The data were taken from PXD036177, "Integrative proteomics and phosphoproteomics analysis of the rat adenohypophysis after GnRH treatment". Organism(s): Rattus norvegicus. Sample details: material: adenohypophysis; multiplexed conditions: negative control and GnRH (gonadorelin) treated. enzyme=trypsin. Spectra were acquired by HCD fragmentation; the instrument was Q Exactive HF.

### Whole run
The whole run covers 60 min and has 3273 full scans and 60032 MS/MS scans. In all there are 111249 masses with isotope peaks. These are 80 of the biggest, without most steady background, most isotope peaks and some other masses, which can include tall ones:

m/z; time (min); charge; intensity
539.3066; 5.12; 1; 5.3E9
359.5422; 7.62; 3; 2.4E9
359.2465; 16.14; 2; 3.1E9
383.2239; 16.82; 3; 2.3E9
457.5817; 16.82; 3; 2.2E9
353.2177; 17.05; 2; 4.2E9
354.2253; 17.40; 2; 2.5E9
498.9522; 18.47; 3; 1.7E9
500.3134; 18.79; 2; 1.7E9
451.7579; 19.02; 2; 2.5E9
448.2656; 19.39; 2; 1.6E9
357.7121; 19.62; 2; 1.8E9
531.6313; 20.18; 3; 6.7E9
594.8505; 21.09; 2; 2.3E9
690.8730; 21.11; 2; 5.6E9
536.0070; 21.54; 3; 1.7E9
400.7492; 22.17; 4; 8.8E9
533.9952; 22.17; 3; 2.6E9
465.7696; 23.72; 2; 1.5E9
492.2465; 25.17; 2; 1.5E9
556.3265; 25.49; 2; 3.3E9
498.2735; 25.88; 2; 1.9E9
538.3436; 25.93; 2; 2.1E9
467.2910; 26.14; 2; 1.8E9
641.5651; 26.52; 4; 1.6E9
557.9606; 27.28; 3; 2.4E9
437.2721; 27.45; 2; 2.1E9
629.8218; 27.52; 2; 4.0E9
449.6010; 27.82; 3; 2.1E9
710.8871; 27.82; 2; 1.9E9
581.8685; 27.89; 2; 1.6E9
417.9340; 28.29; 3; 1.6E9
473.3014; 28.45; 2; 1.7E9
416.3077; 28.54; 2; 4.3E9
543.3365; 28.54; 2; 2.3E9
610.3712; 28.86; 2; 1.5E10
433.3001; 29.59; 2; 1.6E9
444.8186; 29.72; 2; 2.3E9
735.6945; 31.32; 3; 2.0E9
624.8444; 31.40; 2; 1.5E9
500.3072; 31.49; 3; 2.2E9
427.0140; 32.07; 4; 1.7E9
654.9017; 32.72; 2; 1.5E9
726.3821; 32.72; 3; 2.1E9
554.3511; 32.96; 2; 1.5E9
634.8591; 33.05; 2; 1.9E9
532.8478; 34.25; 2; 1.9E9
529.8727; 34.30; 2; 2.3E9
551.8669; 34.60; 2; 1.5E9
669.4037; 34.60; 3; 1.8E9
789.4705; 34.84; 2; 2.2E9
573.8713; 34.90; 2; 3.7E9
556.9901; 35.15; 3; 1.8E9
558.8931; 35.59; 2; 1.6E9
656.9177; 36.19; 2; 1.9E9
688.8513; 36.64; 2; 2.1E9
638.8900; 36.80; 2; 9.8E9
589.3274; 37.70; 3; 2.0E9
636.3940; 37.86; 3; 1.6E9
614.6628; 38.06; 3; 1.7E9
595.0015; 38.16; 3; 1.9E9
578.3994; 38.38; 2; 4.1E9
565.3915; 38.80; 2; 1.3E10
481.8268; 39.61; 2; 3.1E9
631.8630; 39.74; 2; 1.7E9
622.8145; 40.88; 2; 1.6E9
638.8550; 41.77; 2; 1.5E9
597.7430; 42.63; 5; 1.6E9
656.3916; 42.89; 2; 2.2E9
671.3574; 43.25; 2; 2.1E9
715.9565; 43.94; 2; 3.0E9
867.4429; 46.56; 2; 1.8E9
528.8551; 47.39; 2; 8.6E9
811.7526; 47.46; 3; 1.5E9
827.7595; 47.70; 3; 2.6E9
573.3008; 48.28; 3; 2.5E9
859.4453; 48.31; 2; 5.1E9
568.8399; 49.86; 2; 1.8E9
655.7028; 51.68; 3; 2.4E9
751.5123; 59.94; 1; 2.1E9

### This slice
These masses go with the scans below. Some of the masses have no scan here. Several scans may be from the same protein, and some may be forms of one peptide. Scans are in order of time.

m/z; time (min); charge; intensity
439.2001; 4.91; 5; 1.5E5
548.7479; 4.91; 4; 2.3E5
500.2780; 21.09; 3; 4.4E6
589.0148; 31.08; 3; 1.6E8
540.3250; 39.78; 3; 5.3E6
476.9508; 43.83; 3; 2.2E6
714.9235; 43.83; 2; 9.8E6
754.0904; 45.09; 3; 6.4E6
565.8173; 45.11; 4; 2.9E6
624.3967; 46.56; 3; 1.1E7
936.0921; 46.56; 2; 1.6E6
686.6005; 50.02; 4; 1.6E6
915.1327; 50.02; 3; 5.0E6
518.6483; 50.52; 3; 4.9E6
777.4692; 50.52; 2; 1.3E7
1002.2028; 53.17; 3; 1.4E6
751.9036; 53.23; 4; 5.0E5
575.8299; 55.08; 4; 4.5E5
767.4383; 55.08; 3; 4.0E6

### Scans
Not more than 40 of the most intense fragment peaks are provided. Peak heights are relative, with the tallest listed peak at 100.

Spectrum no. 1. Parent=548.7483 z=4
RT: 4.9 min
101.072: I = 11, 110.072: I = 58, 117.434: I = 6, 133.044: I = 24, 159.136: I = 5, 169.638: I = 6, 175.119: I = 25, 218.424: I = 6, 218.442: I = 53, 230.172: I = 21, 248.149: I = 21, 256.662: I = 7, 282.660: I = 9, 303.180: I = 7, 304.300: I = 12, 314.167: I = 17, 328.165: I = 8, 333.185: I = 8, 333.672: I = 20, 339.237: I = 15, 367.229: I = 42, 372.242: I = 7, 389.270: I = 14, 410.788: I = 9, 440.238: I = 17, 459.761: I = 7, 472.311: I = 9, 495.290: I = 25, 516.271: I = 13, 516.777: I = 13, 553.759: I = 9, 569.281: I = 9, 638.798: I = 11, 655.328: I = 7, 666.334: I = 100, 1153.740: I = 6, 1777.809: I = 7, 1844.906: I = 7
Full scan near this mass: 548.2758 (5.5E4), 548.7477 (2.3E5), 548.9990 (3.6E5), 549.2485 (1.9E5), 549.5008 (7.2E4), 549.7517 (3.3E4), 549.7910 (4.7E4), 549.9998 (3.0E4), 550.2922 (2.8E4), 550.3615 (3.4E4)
What each peak is: 101.072 is immonium Q, 110.072 is immonium H, 133.044 is immonium C(cam), 175.119 is y_1, 230.172 is tag ion, 248.149 is b_2^2, 303.180 is y_3, 328.165 is b_3^2, 333.672 is y_6^2, 339.237 is a_1, 367.229 is b_1, 440.238 is y_4, 495.290 is b_2, 569.281 is y_5, 638.798 is y_12^2, 655.328 is b_3, 666.334 is y_6
Proposed peptides:
1. (tmt)-HQC(cam)TC(cam)GNTNSHPEHAGR	very high
From: Histone deacetylase 4 (Hdac4, Q99P99)

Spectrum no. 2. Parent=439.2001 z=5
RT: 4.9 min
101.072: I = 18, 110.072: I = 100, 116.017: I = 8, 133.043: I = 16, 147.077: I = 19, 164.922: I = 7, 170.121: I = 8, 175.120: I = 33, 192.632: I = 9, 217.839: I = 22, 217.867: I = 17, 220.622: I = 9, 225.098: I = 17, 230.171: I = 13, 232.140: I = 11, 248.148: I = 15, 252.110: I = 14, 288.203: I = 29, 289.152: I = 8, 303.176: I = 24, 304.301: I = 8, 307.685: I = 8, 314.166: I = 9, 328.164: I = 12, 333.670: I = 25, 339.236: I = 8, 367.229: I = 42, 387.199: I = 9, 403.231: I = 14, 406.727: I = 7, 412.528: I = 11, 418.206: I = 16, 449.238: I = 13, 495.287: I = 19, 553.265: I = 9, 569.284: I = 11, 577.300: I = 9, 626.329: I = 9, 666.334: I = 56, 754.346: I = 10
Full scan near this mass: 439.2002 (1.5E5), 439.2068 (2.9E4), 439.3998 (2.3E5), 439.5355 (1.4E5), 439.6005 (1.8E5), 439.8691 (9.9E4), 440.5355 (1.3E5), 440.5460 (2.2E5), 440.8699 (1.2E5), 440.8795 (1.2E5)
The same neutral mass as scan 1, in a different charge state and at about the same time. The peaks in common include scan 1's b_2, b_2^2, b_3^2, y_1, y_3, y_5, y_6 and y_6^2.
What each peak is: 101.072 is immonium Q, 110.072 is immonium H, 133.043 is immonium C(cam), 175.120 is y_1, 220.622 is y_4^2, 225.098 is int(SH), 230.171 is tag ion, 232.140 is y_2, 248.148 is b_2^2, 303.176 is y_3, 328.164 is b_3^2, 333.670 is y_6^2, 339.236 is a_1, 367.229 is b_1, 495.287 is b_2, 553.265 is y_10^2, 569.284 is y_5, 666.334 is y_6
Proposed peptides:
1. (tmt)-HQC(cam)TC(cam)GNTNSHPEHAGR	very high
From: Histone deacetylase 4 (Hdac4, Q99P99)

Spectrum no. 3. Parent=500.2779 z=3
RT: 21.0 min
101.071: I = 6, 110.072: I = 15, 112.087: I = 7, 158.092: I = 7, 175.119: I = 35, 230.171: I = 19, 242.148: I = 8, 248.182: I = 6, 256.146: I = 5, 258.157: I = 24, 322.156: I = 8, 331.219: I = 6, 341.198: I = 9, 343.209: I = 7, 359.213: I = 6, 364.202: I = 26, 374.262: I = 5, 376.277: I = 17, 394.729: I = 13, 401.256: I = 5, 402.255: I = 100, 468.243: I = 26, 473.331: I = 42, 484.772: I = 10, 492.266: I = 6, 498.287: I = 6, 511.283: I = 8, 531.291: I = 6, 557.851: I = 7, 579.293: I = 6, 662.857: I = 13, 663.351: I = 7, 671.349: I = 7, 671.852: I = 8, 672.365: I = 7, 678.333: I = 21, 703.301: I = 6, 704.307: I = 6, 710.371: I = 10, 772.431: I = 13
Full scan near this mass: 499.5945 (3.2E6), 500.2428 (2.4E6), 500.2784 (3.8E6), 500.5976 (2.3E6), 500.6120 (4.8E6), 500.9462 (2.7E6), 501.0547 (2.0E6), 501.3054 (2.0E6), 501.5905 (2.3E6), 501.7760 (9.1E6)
What each peak is: 101.071 is immonium Q, 112.087 is immonium R-NH3, 158.092 is y_1-NH3, 175.119 is y_1, 230.171 is tag ion, 331.219 is a_1, 359.213 is b_1, 364.202 is b_4^2, 484.772 is b_6^2, 498.287 is b_2-NH3, 531.291 is y_4, 662.857 is b_9^2, 710.371 is b_4-NH3, 772.431 is y_6
Proposed peptides:
1. (tmt)-ERPDLQLQDR	very high
From: General transcription factor 3C polypeptide 1 (Gtf3c1, Q63505)

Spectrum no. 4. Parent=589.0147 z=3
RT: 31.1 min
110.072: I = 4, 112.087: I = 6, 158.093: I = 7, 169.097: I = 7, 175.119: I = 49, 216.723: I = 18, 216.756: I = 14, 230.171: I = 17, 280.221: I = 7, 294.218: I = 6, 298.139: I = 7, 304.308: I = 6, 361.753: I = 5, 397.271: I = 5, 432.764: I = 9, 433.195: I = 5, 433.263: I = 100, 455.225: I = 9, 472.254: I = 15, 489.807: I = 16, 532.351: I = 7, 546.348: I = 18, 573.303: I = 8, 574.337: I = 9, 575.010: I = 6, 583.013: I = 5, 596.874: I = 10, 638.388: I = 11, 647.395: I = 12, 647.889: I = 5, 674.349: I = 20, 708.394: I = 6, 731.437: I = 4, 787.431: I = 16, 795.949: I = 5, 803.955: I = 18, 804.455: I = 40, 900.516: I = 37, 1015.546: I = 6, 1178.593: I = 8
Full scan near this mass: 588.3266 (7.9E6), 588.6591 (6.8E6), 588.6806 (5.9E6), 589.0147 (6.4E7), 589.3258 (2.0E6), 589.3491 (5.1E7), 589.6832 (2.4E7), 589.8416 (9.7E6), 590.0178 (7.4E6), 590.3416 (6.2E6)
What each peak is: 112.087 is immonium R-NH3, 158.093 is y_1-NH3, 169.097 is int(PA), 175.119 is y_1, 230.171 is tag ion, 294.218 is b_1^2, 298.139 is int(PAE), 433.263 is b_3^2, 455.225 is y_4-NH3, 472.254 is y_4, 489.807 is b_4^2, 546.348 is b_5^2, 573.303 is y_5, 583.013 is parent-H2O^3, 596.874 is b_6^2, 638.388 is b_7-H2O^2, 647.395 is b_7^2, 674.349 is y_6, 731.437 is b_9^2, 787.431 is y_7, 900.516 is y_8, 1015.546 is y_9, 1178.593 is y_10
Proposed peptides:
1. (tmt)-K(tmt)YDIITTPAER	very high
From: Family with sequence similarity 174, member B (Fam174b, A0ABK0LPV2)

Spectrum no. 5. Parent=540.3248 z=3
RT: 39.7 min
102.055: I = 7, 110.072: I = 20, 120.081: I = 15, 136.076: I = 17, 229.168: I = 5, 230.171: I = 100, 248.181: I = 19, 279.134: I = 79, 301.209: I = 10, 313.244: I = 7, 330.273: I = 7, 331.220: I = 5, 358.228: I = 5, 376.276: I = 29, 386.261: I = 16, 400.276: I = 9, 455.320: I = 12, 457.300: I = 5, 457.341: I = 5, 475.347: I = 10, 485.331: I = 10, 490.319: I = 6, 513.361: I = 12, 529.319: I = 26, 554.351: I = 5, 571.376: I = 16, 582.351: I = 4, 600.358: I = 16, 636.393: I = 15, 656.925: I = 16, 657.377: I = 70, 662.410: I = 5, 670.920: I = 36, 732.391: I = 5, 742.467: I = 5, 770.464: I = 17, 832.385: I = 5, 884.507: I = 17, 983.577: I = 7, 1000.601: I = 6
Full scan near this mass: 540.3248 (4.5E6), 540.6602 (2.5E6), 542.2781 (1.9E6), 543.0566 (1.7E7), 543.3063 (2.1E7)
What each peak is: 102.055 is immonium E, 136.076 is immonium Y, 230.171 is tag ion, 279.134 is y_2, 301.209 is b_1, 400.276 is b_2, 455.320 is int(K(tmt)P), 529.319 is b_3, 571.376 is int(NVK(tmt)), 582.351 is b_4-H2O, 600.358 is b_4, 636.393 is y_3, 657.377 is b_5, 662.410 is b_9-NH3^2, 670.920 is b_9^2, 742.467 is a_6, 770.464 is b_6, 884.507 is b_7, 983.577 is b_8
Proposed peptides:
1. (tmt)-AVEAGLNVK(tmt)PY	very high
From: Cytoplasmic aconitate hydratase (Aco1, Q63270)

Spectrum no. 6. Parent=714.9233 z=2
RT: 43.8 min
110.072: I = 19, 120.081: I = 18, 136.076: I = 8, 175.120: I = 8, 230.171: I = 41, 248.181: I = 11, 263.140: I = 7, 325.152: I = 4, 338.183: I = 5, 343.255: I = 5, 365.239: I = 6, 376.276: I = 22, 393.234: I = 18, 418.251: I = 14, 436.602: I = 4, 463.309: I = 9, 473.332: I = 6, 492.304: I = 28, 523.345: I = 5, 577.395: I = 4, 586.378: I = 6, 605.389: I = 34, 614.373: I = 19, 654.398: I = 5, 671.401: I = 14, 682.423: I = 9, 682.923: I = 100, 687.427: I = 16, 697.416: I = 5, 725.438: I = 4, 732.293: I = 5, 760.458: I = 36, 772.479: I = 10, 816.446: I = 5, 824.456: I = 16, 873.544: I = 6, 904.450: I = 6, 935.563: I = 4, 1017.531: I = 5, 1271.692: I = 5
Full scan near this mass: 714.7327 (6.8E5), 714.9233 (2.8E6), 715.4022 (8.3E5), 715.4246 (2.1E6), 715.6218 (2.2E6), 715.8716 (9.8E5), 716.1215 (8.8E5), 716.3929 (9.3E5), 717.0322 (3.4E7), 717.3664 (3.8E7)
What each peak is: 120.081 is immonium F, 136.076 is immonium Y, 230.171 is tag ion, 365.239 is a_1, 376.276 is y_1, 393.234 is b_1, 492.304 is b_2, 523.345 is y_2, 577.395 is a_3, 605.389 is b_3, 682.923 is parent-CH4SO^2, 760.458 is y_5-CH4SO, 824.456 is y_5, 873.544 is y_6-CH4SO
Proposed peptides:
1. (tmt)-YVIPGM(ox)FK(tmt)	very high
From: Cytoplasmic aconitate hydratase (Aco1, Q63270)

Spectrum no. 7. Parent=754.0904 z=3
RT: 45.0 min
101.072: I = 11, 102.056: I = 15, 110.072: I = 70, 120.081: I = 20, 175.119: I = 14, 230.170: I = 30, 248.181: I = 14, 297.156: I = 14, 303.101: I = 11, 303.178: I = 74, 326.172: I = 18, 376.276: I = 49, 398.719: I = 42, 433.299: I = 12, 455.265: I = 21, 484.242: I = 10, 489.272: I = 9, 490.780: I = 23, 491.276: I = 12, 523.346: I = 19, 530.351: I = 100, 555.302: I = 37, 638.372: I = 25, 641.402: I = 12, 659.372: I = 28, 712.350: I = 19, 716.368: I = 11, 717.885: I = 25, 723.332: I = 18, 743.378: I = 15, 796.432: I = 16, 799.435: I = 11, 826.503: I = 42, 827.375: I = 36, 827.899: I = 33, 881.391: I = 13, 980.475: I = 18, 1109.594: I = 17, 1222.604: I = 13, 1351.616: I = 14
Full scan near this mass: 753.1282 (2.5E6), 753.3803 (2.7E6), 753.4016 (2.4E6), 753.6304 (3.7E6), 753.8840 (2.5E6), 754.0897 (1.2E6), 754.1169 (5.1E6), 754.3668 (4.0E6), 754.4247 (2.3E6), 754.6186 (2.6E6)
What each peak is: 101.072 is immonium Q, 102.056 is immonium E, 110.072 is immonium H, 120.081 is immonium F, 230.170 is tag ion, 297.156 is int(PAQ), 326.172 is int(PLD), 376.276 is y_1, 398.719 is b_5^2, 433.299 is y_2, 455.265 is b_6^2, 490.780 is b_7^2, 530.351 is y_3, 555.302 is b_8^2, 659.372 is b_4, 717.885 is b_11^2, 796.432 is b_5, 826.503 is y_6, 1109.594 is b_8
Proposed peptides:
1. (tmt)-NPFAHLAEPLDPAQPGK(tmt)	very high
From: Cytoplasmic aconitate hydratase (Aco1, Q63270)

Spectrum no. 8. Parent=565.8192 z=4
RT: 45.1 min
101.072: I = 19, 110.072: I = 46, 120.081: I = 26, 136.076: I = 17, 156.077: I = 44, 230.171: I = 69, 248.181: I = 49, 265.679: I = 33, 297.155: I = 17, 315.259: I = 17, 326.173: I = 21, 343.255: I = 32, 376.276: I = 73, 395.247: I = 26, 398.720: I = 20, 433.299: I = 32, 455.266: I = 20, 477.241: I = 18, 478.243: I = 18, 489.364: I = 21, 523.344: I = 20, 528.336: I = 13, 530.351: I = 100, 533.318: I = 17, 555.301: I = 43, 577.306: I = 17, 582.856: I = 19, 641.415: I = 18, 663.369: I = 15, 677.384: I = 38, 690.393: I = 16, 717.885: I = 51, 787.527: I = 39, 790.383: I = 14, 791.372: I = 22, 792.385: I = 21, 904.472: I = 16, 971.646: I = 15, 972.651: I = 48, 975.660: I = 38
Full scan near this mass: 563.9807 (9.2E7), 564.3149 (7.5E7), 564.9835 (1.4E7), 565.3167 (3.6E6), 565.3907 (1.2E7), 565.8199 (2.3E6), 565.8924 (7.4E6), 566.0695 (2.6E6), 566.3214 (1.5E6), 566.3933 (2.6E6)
The same neutral mass as scan 7, in a different charge state and at about the same time. Recurring here: that scan's b_5^2, b_6^2, b_8^2, b_11^2, y_1, y_2 and y_3.
What each peak is: 101.072 is immonium Q, 110.072 is immonium H, 120.081 is immonium F, 230.171 is tag ion, 265.679 is y_3^2, 297.155 is int(PAQ), 326.173 is int(PLD), 376.276 is y_1, 398.720 is b_5^2, 433.299 is y_2, 455.266 is b_6^2, 530.351 is y_3, 555.301 is b_8^2, 717.885 is b_11^2
Proposed peptides:
1. (tmt)-NPFAHLAEPLDPAQPGK(tmt)	high
From: Cytoplasmic aconitate hydratase (Aco1, Q63270)

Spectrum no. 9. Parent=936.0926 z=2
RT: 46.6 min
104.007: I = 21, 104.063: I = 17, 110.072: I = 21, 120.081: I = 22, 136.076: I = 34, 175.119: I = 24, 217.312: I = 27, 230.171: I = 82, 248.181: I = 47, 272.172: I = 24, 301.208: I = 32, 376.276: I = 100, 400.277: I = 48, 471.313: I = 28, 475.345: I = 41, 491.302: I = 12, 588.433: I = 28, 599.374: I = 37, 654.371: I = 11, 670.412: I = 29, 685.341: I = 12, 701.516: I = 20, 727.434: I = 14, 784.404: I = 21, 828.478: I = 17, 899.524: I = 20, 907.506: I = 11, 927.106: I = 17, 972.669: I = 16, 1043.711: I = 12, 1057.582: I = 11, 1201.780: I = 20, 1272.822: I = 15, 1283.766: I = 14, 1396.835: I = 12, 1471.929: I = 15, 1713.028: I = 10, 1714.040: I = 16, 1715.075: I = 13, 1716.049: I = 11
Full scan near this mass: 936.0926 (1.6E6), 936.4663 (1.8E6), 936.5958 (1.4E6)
What each peak is: 230.171 is tag ion, 301.208 is b_1, 376.276 is y_1, 400.277 is b_2, 471.313 is b_3, 475.345 is y_2, 588.433 is y_3, 599.374 is b_4, 670.412 is b_5, 701.516 is y_4, 727.434 is b_6, 828.478 is b_7, 899.524 is b_8, 972.669 is y_7, 1043.711 is y_8, 1057.582 is b_10, 1201.780 is y_10, 1272.822 is y_11, 1283.766 is b_12, 1396.835 is b_13, 1471.929 is y_13
Proposed peptides:
1. (tmt)-AVAQAGTAGTLLIVK(tmt)	very high
From: Triokinase/FMN cyclase (Tkfc, Q4KLZ6)

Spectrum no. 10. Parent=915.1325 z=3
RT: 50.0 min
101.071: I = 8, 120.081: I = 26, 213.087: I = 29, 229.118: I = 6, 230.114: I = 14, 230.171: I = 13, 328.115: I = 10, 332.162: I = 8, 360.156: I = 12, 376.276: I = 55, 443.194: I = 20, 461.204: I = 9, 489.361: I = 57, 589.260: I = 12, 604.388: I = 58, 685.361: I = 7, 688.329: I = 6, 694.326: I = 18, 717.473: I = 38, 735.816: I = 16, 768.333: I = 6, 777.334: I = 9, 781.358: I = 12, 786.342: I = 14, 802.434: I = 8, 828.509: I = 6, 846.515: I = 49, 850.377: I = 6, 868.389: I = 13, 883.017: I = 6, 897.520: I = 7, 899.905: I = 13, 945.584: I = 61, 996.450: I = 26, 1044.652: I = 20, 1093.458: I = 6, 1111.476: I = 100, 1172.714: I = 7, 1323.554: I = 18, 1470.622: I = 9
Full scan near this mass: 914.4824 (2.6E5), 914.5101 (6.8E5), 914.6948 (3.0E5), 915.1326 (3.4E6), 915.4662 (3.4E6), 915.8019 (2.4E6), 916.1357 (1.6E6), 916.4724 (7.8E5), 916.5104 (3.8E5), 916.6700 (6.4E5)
What each peak is: 101.071 is immonium Q, 120.081 is immonium F, 213.087 is int(DP), 229.118 is int(VE), 230.114 is int(TQ), 230.171 is tag ion, 328.115 is int(DPD), 360.156 is int(PDF), 376.276 is y_1, 461.204 is int(PDFT), 489.361 is y_2, 589.260 is int(PDFTQ), 604.388 is y_3, 688.329 is int(PDFTQV), 694.326 is b_4, 717.473 is y_4, 781.358 is b_5, 828.509 is y_5-H2O, 846.515 is y_5, 850.377 is b_6-H2O, 868.389 is b_6, 945.584 is y_6, 996.450 is b_7, 1044.652 is y_7, 1093.458 is b_8-H2O, 1111.476 is b_8, 1172.714 is y_8, 1323.554 is b_10, 1470.622 is b_11
Proposed peptides:
1. (tmt)-DFSDSSQDPDFTQVVELDLK(tmt)	very high
From: Cytoplasmic aconitate hydratase (Aco1, Q63270)

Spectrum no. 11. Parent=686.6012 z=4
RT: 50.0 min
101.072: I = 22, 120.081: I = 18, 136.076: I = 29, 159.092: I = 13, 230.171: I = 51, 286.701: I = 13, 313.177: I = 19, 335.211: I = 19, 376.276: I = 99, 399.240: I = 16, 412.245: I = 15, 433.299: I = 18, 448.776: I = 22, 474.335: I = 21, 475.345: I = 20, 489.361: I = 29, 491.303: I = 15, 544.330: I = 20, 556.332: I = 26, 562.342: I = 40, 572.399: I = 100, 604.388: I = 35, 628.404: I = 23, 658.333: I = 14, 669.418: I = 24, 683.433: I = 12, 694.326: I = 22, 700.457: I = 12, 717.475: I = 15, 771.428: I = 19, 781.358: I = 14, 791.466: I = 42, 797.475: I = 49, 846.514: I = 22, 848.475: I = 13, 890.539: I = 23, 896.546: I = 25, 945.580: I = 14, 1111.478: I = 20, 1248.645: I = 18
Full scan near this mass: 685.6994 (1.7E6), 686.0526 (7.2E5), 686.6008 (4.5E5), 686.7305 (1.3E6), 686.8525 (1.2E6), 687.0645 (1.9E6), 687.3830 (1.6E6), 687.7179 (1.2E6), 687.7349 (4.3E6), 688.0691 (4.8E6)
The same neutral mass as scan 10, in a different charge state and at about the same time. Shared peaks include that scan's b_5, b_8, y_1, y_2, y_3, y_4, y_5 and y_6.
What each peak is: 101.072 is immonium Q, 120.081 is immonium F, 230.171 is tag ion, 376.276 is y_1, 489.361 is y_2, 604.388 is y_3, 694.326 is b_4, 717.475 is y_4, 781.358 is b_5, 846.514 is y_5, 945.580 is y_6, 1111.478 is b_8
Proposed peptides:
1. (tmt)-DFSDSSQDPDFTQVVELDLK(tmt)	high
From: Cytoplasmic aconitate hydratase (Aco1, Q63270)

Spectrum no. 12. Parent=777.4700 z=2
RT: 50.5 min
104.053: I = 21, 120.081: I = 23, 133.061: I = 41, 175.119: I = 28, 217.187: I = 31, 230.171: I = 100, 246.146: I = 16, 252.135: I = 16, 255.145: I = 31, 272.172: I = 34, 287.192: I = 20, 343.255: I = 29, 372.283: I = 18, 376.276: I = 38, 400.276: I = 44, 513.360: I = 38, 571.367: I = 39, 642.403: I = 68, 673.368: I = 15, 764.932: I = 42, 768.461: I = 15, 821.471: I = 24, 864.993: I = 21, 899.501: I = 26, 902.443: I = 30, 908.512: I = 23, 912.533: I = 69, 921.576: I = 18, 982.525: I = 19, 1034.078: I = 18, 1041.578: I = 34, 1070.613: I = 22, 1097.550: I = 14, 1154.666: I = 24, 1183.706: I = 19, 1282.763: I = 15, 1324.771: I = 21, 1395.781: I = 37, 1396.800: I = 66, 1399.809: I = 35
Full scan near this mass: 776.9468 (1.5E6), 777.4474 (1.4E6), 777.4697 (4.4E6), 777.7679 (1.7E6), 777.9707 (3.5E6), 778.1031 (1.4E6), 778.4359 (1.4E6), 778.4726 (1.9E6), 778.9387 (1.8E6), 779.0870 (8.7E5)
What each peak is: 104.053 is immonium M, 175.119 is y_1, 230.171 is tag ion, 255.145 is y_2-NH3, 272.172 is y_2, 287.192 is b_1, 372.283 is a_2, 400.276 is b_2, 513.360 is b_3, 642.403 is b_4, 768.461 is parent-H2O^2, 912.533 is y_8, 1041.578 is y_9, 1070.613 is b_8, 1154.666 is y_10, 1183.706 is b_9, 1282.763 is b_10
Proposed peptides:
1. (tmt)-GLIEPISMIVPR	very high
From: Coronin (Coro2b, F1LMV9)

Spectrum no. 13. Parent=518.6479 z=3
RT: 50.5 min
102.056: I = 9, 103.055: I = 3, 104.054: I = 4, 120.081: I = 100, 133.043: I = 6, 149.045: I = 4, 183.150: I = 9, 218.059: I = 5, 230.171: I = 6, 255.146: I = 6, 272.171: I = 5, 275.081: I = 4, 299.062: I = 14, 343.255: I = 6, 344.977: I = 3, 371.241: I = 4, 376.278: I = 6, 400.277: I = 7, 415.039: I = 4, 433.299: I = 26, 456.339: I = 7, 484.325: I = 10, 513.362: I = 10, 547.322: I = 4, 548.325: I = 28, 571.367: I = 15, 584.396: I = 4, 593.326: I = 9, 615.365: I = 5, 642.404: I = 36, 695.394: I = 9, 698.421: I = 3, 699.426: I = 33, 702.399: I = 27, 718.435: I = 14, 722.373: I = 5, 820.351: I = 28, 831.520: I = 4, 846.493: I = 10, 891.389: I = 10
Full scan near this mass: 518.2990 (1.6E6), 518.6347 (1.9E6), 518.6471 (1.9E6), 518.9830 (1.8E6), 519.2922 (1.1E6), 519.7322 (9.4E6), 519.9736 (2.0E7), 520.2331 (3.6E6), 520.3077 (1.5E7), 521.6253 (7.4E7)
Same neutral mass as scan 12, in a different charge state and at about the same time. Recurring here: scan 12's b_2, b_3, b_4 and y_2.
What each peak is: 102.056 is immonium E, 104.054 is immonium M, 230.171 is tag ion, 255.146 is y_2-NH3, 272.171 is y_2, 371.241 is y_3, 400.277 is b_2, 484.325 is y_4, 513.362 is b_3, 615.365 is y_5, 642.404 is b_4, 702.399 is y_6
Proposed peptides:
1. (tmt)-GLIEPISMIVPR	very high
From: Coronin (Coro2b, F1LMV9)

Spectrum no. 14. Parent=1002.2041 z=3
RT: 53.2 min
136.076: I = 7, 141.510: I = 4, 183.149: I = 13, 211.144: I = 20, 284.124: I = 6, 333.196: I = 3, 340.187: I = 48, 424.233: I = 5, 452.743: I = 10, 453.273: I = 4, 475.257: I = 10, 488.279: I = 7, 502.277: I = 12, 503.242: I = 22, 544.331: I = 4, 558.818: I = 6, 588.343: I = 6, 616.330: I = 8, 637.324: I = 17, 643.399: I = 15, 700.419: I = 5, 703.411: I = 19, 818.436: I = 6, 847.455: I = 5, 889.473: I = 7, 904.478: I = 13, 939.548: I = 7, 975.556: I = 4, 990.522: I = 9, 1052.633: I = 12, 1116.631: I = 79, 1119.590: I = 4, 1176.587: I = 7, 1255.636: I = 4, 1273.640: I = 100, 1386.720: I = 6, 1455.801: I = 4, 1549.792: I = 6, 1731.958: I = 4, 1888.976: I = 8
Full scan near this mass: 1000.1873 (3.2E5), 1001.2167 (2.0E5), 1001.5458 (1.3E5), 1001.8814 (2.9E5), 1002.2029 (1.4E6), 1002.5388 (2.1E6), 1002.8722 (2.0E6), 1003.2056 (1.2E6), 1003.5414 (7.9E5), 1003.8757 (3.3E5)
What each peak is: 136.076 is immonium Y, 183.149 is int(IP-CO), 211.144 is int(IP), 284.124 is int(PGE), 340.187 is int(PLE), 453.273 is int(IPLE), 544.331 is b_3, 616.330 is int(PLEYL), 637.324 is y_13^2, 643.399 is b_4, 700.419 is b_5, 703.411 is y_7, 818.436 is y_8, 847.455 is b_6, 889.473 is y_9, 904.478 is b_7, 939.548 is b_8-CH4SO, 990.522 is y_10, 1052.633 is b_9-CH4SO, 1116.631 is b_9, 1176.587 is y_12, 1255.636 is y_13-H2O, 1273.640 is y_13, 1386.720 is y_14, 1455.801 is b_12, 1549.792 is y_15, 1731.958 is b_14, 1888.976 is y_18
Proposed peptides:
1. (tmt)-SNLVGM(ox)GVIPLEYLPGETADSLGLTGR	very high
From: Cytoplasmic aconitate hydratase (Aco1, Q63270)

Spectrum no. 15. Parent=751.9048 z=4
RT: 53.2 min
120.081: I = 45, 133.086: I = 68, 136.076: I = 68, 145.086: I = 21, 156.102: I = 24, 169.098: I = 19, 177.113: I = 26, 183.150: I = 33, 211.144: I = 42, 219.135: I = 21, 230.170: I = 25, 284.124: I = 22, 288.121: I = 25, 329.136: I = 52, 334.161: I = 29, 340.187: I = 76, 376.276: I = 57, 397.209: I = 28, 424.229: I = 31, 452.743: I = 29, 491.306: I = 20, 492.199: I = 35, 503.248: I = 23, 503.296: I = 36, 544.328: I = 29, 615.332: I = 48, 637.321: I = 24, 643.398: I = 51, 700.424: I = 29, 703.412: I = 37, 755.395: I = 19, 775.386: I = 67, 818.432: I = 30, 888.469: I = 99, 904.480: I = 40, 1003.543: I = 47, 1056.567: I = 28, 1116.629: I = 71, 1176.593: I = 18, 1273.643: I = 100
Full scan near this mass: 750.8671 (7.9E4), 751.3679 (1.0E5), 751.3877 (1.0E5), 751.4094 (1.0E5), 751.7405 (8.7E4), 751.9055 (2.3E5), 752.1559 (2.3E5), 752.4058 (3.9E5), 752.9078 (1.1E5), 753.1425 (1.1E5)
The same neutral mass as scan 14, in a different charge state and at about the same time. The peaks in common include scan 14's b_5, b_7, b_9, y_7, y_8, y_12, y_13 and y_13^2.
What each peak is: 136.076 is immonium Y, 183.150 is int(IP-CO), 211.144 is int(IP), 230.170 is tag ion, 284.124 is int(PGE), 288.121 is int(GET), 340.187 is int(PLE), 397.209 is int(LPGE), 503.248 is int(PLEY), 503.296 is y_5, 544.328 is b_3, 637.321 is y_13^2, 643.398 is b_4, 700.424 is b_5, 703.412 is y_7, 775.386 is y_15^2, 818.432 is y_8, 904.480 is b_7, 1003.543 is b_8, 1116.629 is b_9, 1176.593 is y_12, 1273.643 is y_13
Proposed peptides:
1. (tmt)-SNLVGM(ox)GVIPLEYLPGETADSLGLTGR	high
From: Cytoplasmic aconitate hydratase (Aco1, Q63270)

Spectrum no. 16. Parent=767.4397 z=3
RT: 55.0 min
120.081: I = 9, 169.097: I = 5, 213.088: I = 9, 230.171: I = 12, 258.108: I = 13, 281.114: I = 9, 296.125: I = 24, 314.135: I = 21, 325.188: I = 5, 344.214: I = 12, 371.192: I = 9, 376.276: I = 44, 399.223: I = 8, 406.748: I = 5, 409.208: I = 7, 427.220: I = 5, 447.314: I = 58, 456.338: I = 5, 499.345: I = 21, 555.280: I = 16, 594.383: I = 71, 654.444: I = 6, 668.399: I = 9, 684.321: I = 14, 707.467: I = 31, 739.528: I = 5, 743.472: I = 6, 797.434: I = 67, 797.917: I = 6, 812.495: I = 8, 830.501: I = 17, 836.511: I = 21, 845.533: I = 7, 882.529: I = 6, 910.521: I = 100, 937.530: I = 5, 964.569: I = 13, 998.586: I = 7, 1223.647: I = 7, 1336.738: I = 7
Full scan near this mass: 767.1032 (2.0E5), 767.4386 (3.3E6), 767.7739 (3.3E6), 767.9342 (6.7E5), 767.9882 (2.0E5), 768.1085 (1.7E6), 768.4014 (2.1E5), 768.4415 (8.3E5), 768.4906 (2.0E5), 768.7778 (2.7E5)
What each peak is: 120.081 is immonium F, 213.088 is int(PD), 230.171 is tag ion, 258.108 is int(QE), 296.125 is int(PDT-H2O), 314.135 is int(PDT), 325.188 is int(PNL), 344.214 is b_1, 371.192 is int(LQE), 376.276 is y_1, 427.220 is int(IPDT), 447.314 is y_2, 555.280 is int(PDTLQ), 594.383 is y_3, 668.399 is b_4, 684.321 is int(PDTLQE), 707.467 is y_4, 797.434 is b_5, 836.511 is y_5, 882.529 is a_6, 910.521 is b_6, 964.569 is y_6, 1223.647 is b_9, 1336.738 is b_10
Proposed peptides:
1. (tmt)-NPNLEIPDTLQELFAK(tmt)	very high
From: General transcription factor 3C polypeptide 1 (Gtf3c1, Q63505)

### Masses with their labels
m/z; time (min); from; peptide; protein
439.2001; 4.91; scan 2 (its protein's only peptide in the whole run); (tmt)-HQC(cam)TC(cam)GNTNSHPEHAGR; Hdac4 (rests on one peptide)
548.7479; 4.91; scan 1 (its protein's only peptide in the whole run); (tmt)-HQC(cam)TC(cam)GNTNSHPEHAGR; Hdac4 (rests on one peptide)
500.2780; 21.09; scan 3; (tmt)-ERPDLQLQDR; Gtf3c1
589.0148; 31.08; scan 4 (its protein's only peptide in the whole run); (tmt)-K(tmt)YDIITTPAER; Fam174b (rests on one peptide)
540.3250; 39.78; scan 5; (tmt)-AVEAGLNVK(tmt)PY; Aco1
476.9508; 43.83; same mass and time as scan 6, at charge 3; (tmt)-YVIPGM(ox)FK(tmt); Aco1
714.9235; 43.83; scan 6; (tmt)-YVIPGM(ox)FK(tmt); Aco1
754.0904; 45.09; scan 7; (tmt)-NPFAHLAEPLDPAQPGK(tmt); Aco1
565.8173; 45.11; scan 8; (tmt)-NPFAHLAEPLDPAQPGK(tmt); Aco1
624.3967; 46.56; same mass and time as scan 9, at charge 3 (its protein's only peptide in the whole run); (tmt)-AVAQAGTAGTLLIVK(tmt); Tkfc (rests on one peptide)
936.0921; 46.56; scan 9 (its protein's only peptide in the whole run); (tmt)-AVAQAGTAGTLLIVK(tmt); Tkfc (rests on one peptide)
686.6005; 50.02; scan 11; (tmt)-DFSDSSQDPDFTQVVELDLK(tmt); Aco1
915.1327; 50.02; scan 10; (tmt)-DFSDSSQDPDFTQVVELDLK(tmt); Aco1
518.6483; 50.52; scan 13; (tmt)-GLIEPISMIVPR; Coro2b
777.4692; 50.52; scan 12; (tmt)-GLIEPISMIVPR; Coro2b
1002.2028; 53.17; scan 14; (tmt)-SNLVGM(ox)GVIPLEYLPGETADSLGLTGR; Aco1
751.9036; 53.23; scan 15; (tmt)-SNLVGM(ox)GVIPLEYLPGETADSLGLTGR; Aco1
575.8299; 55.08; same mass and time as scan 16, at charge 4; (tmt)-NPNLEIPDTLQELFAK(tmt); Gtf3c1
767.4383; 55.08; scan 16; (tmt)-NPNLEIPDTLQELFAK(tmt); Gtf3c1

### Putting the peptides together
- Scans 3 and 16: 2 peptides of General transcription factor 3C polypeptide 1 (Gtf3c1, Q63505). These scans cover residues 65-74 and 1377-1392 of its 2148 residues.
- Scans 5, 6, 7, 8, 10, 11, 14 and 15: 5 peptides of Cytoplasmic aconitate hydratase (Aco1, Q63270). These scans cover residues 3-19, 345-364, 456-466, 603-610 and 806-832 of its 889 residues.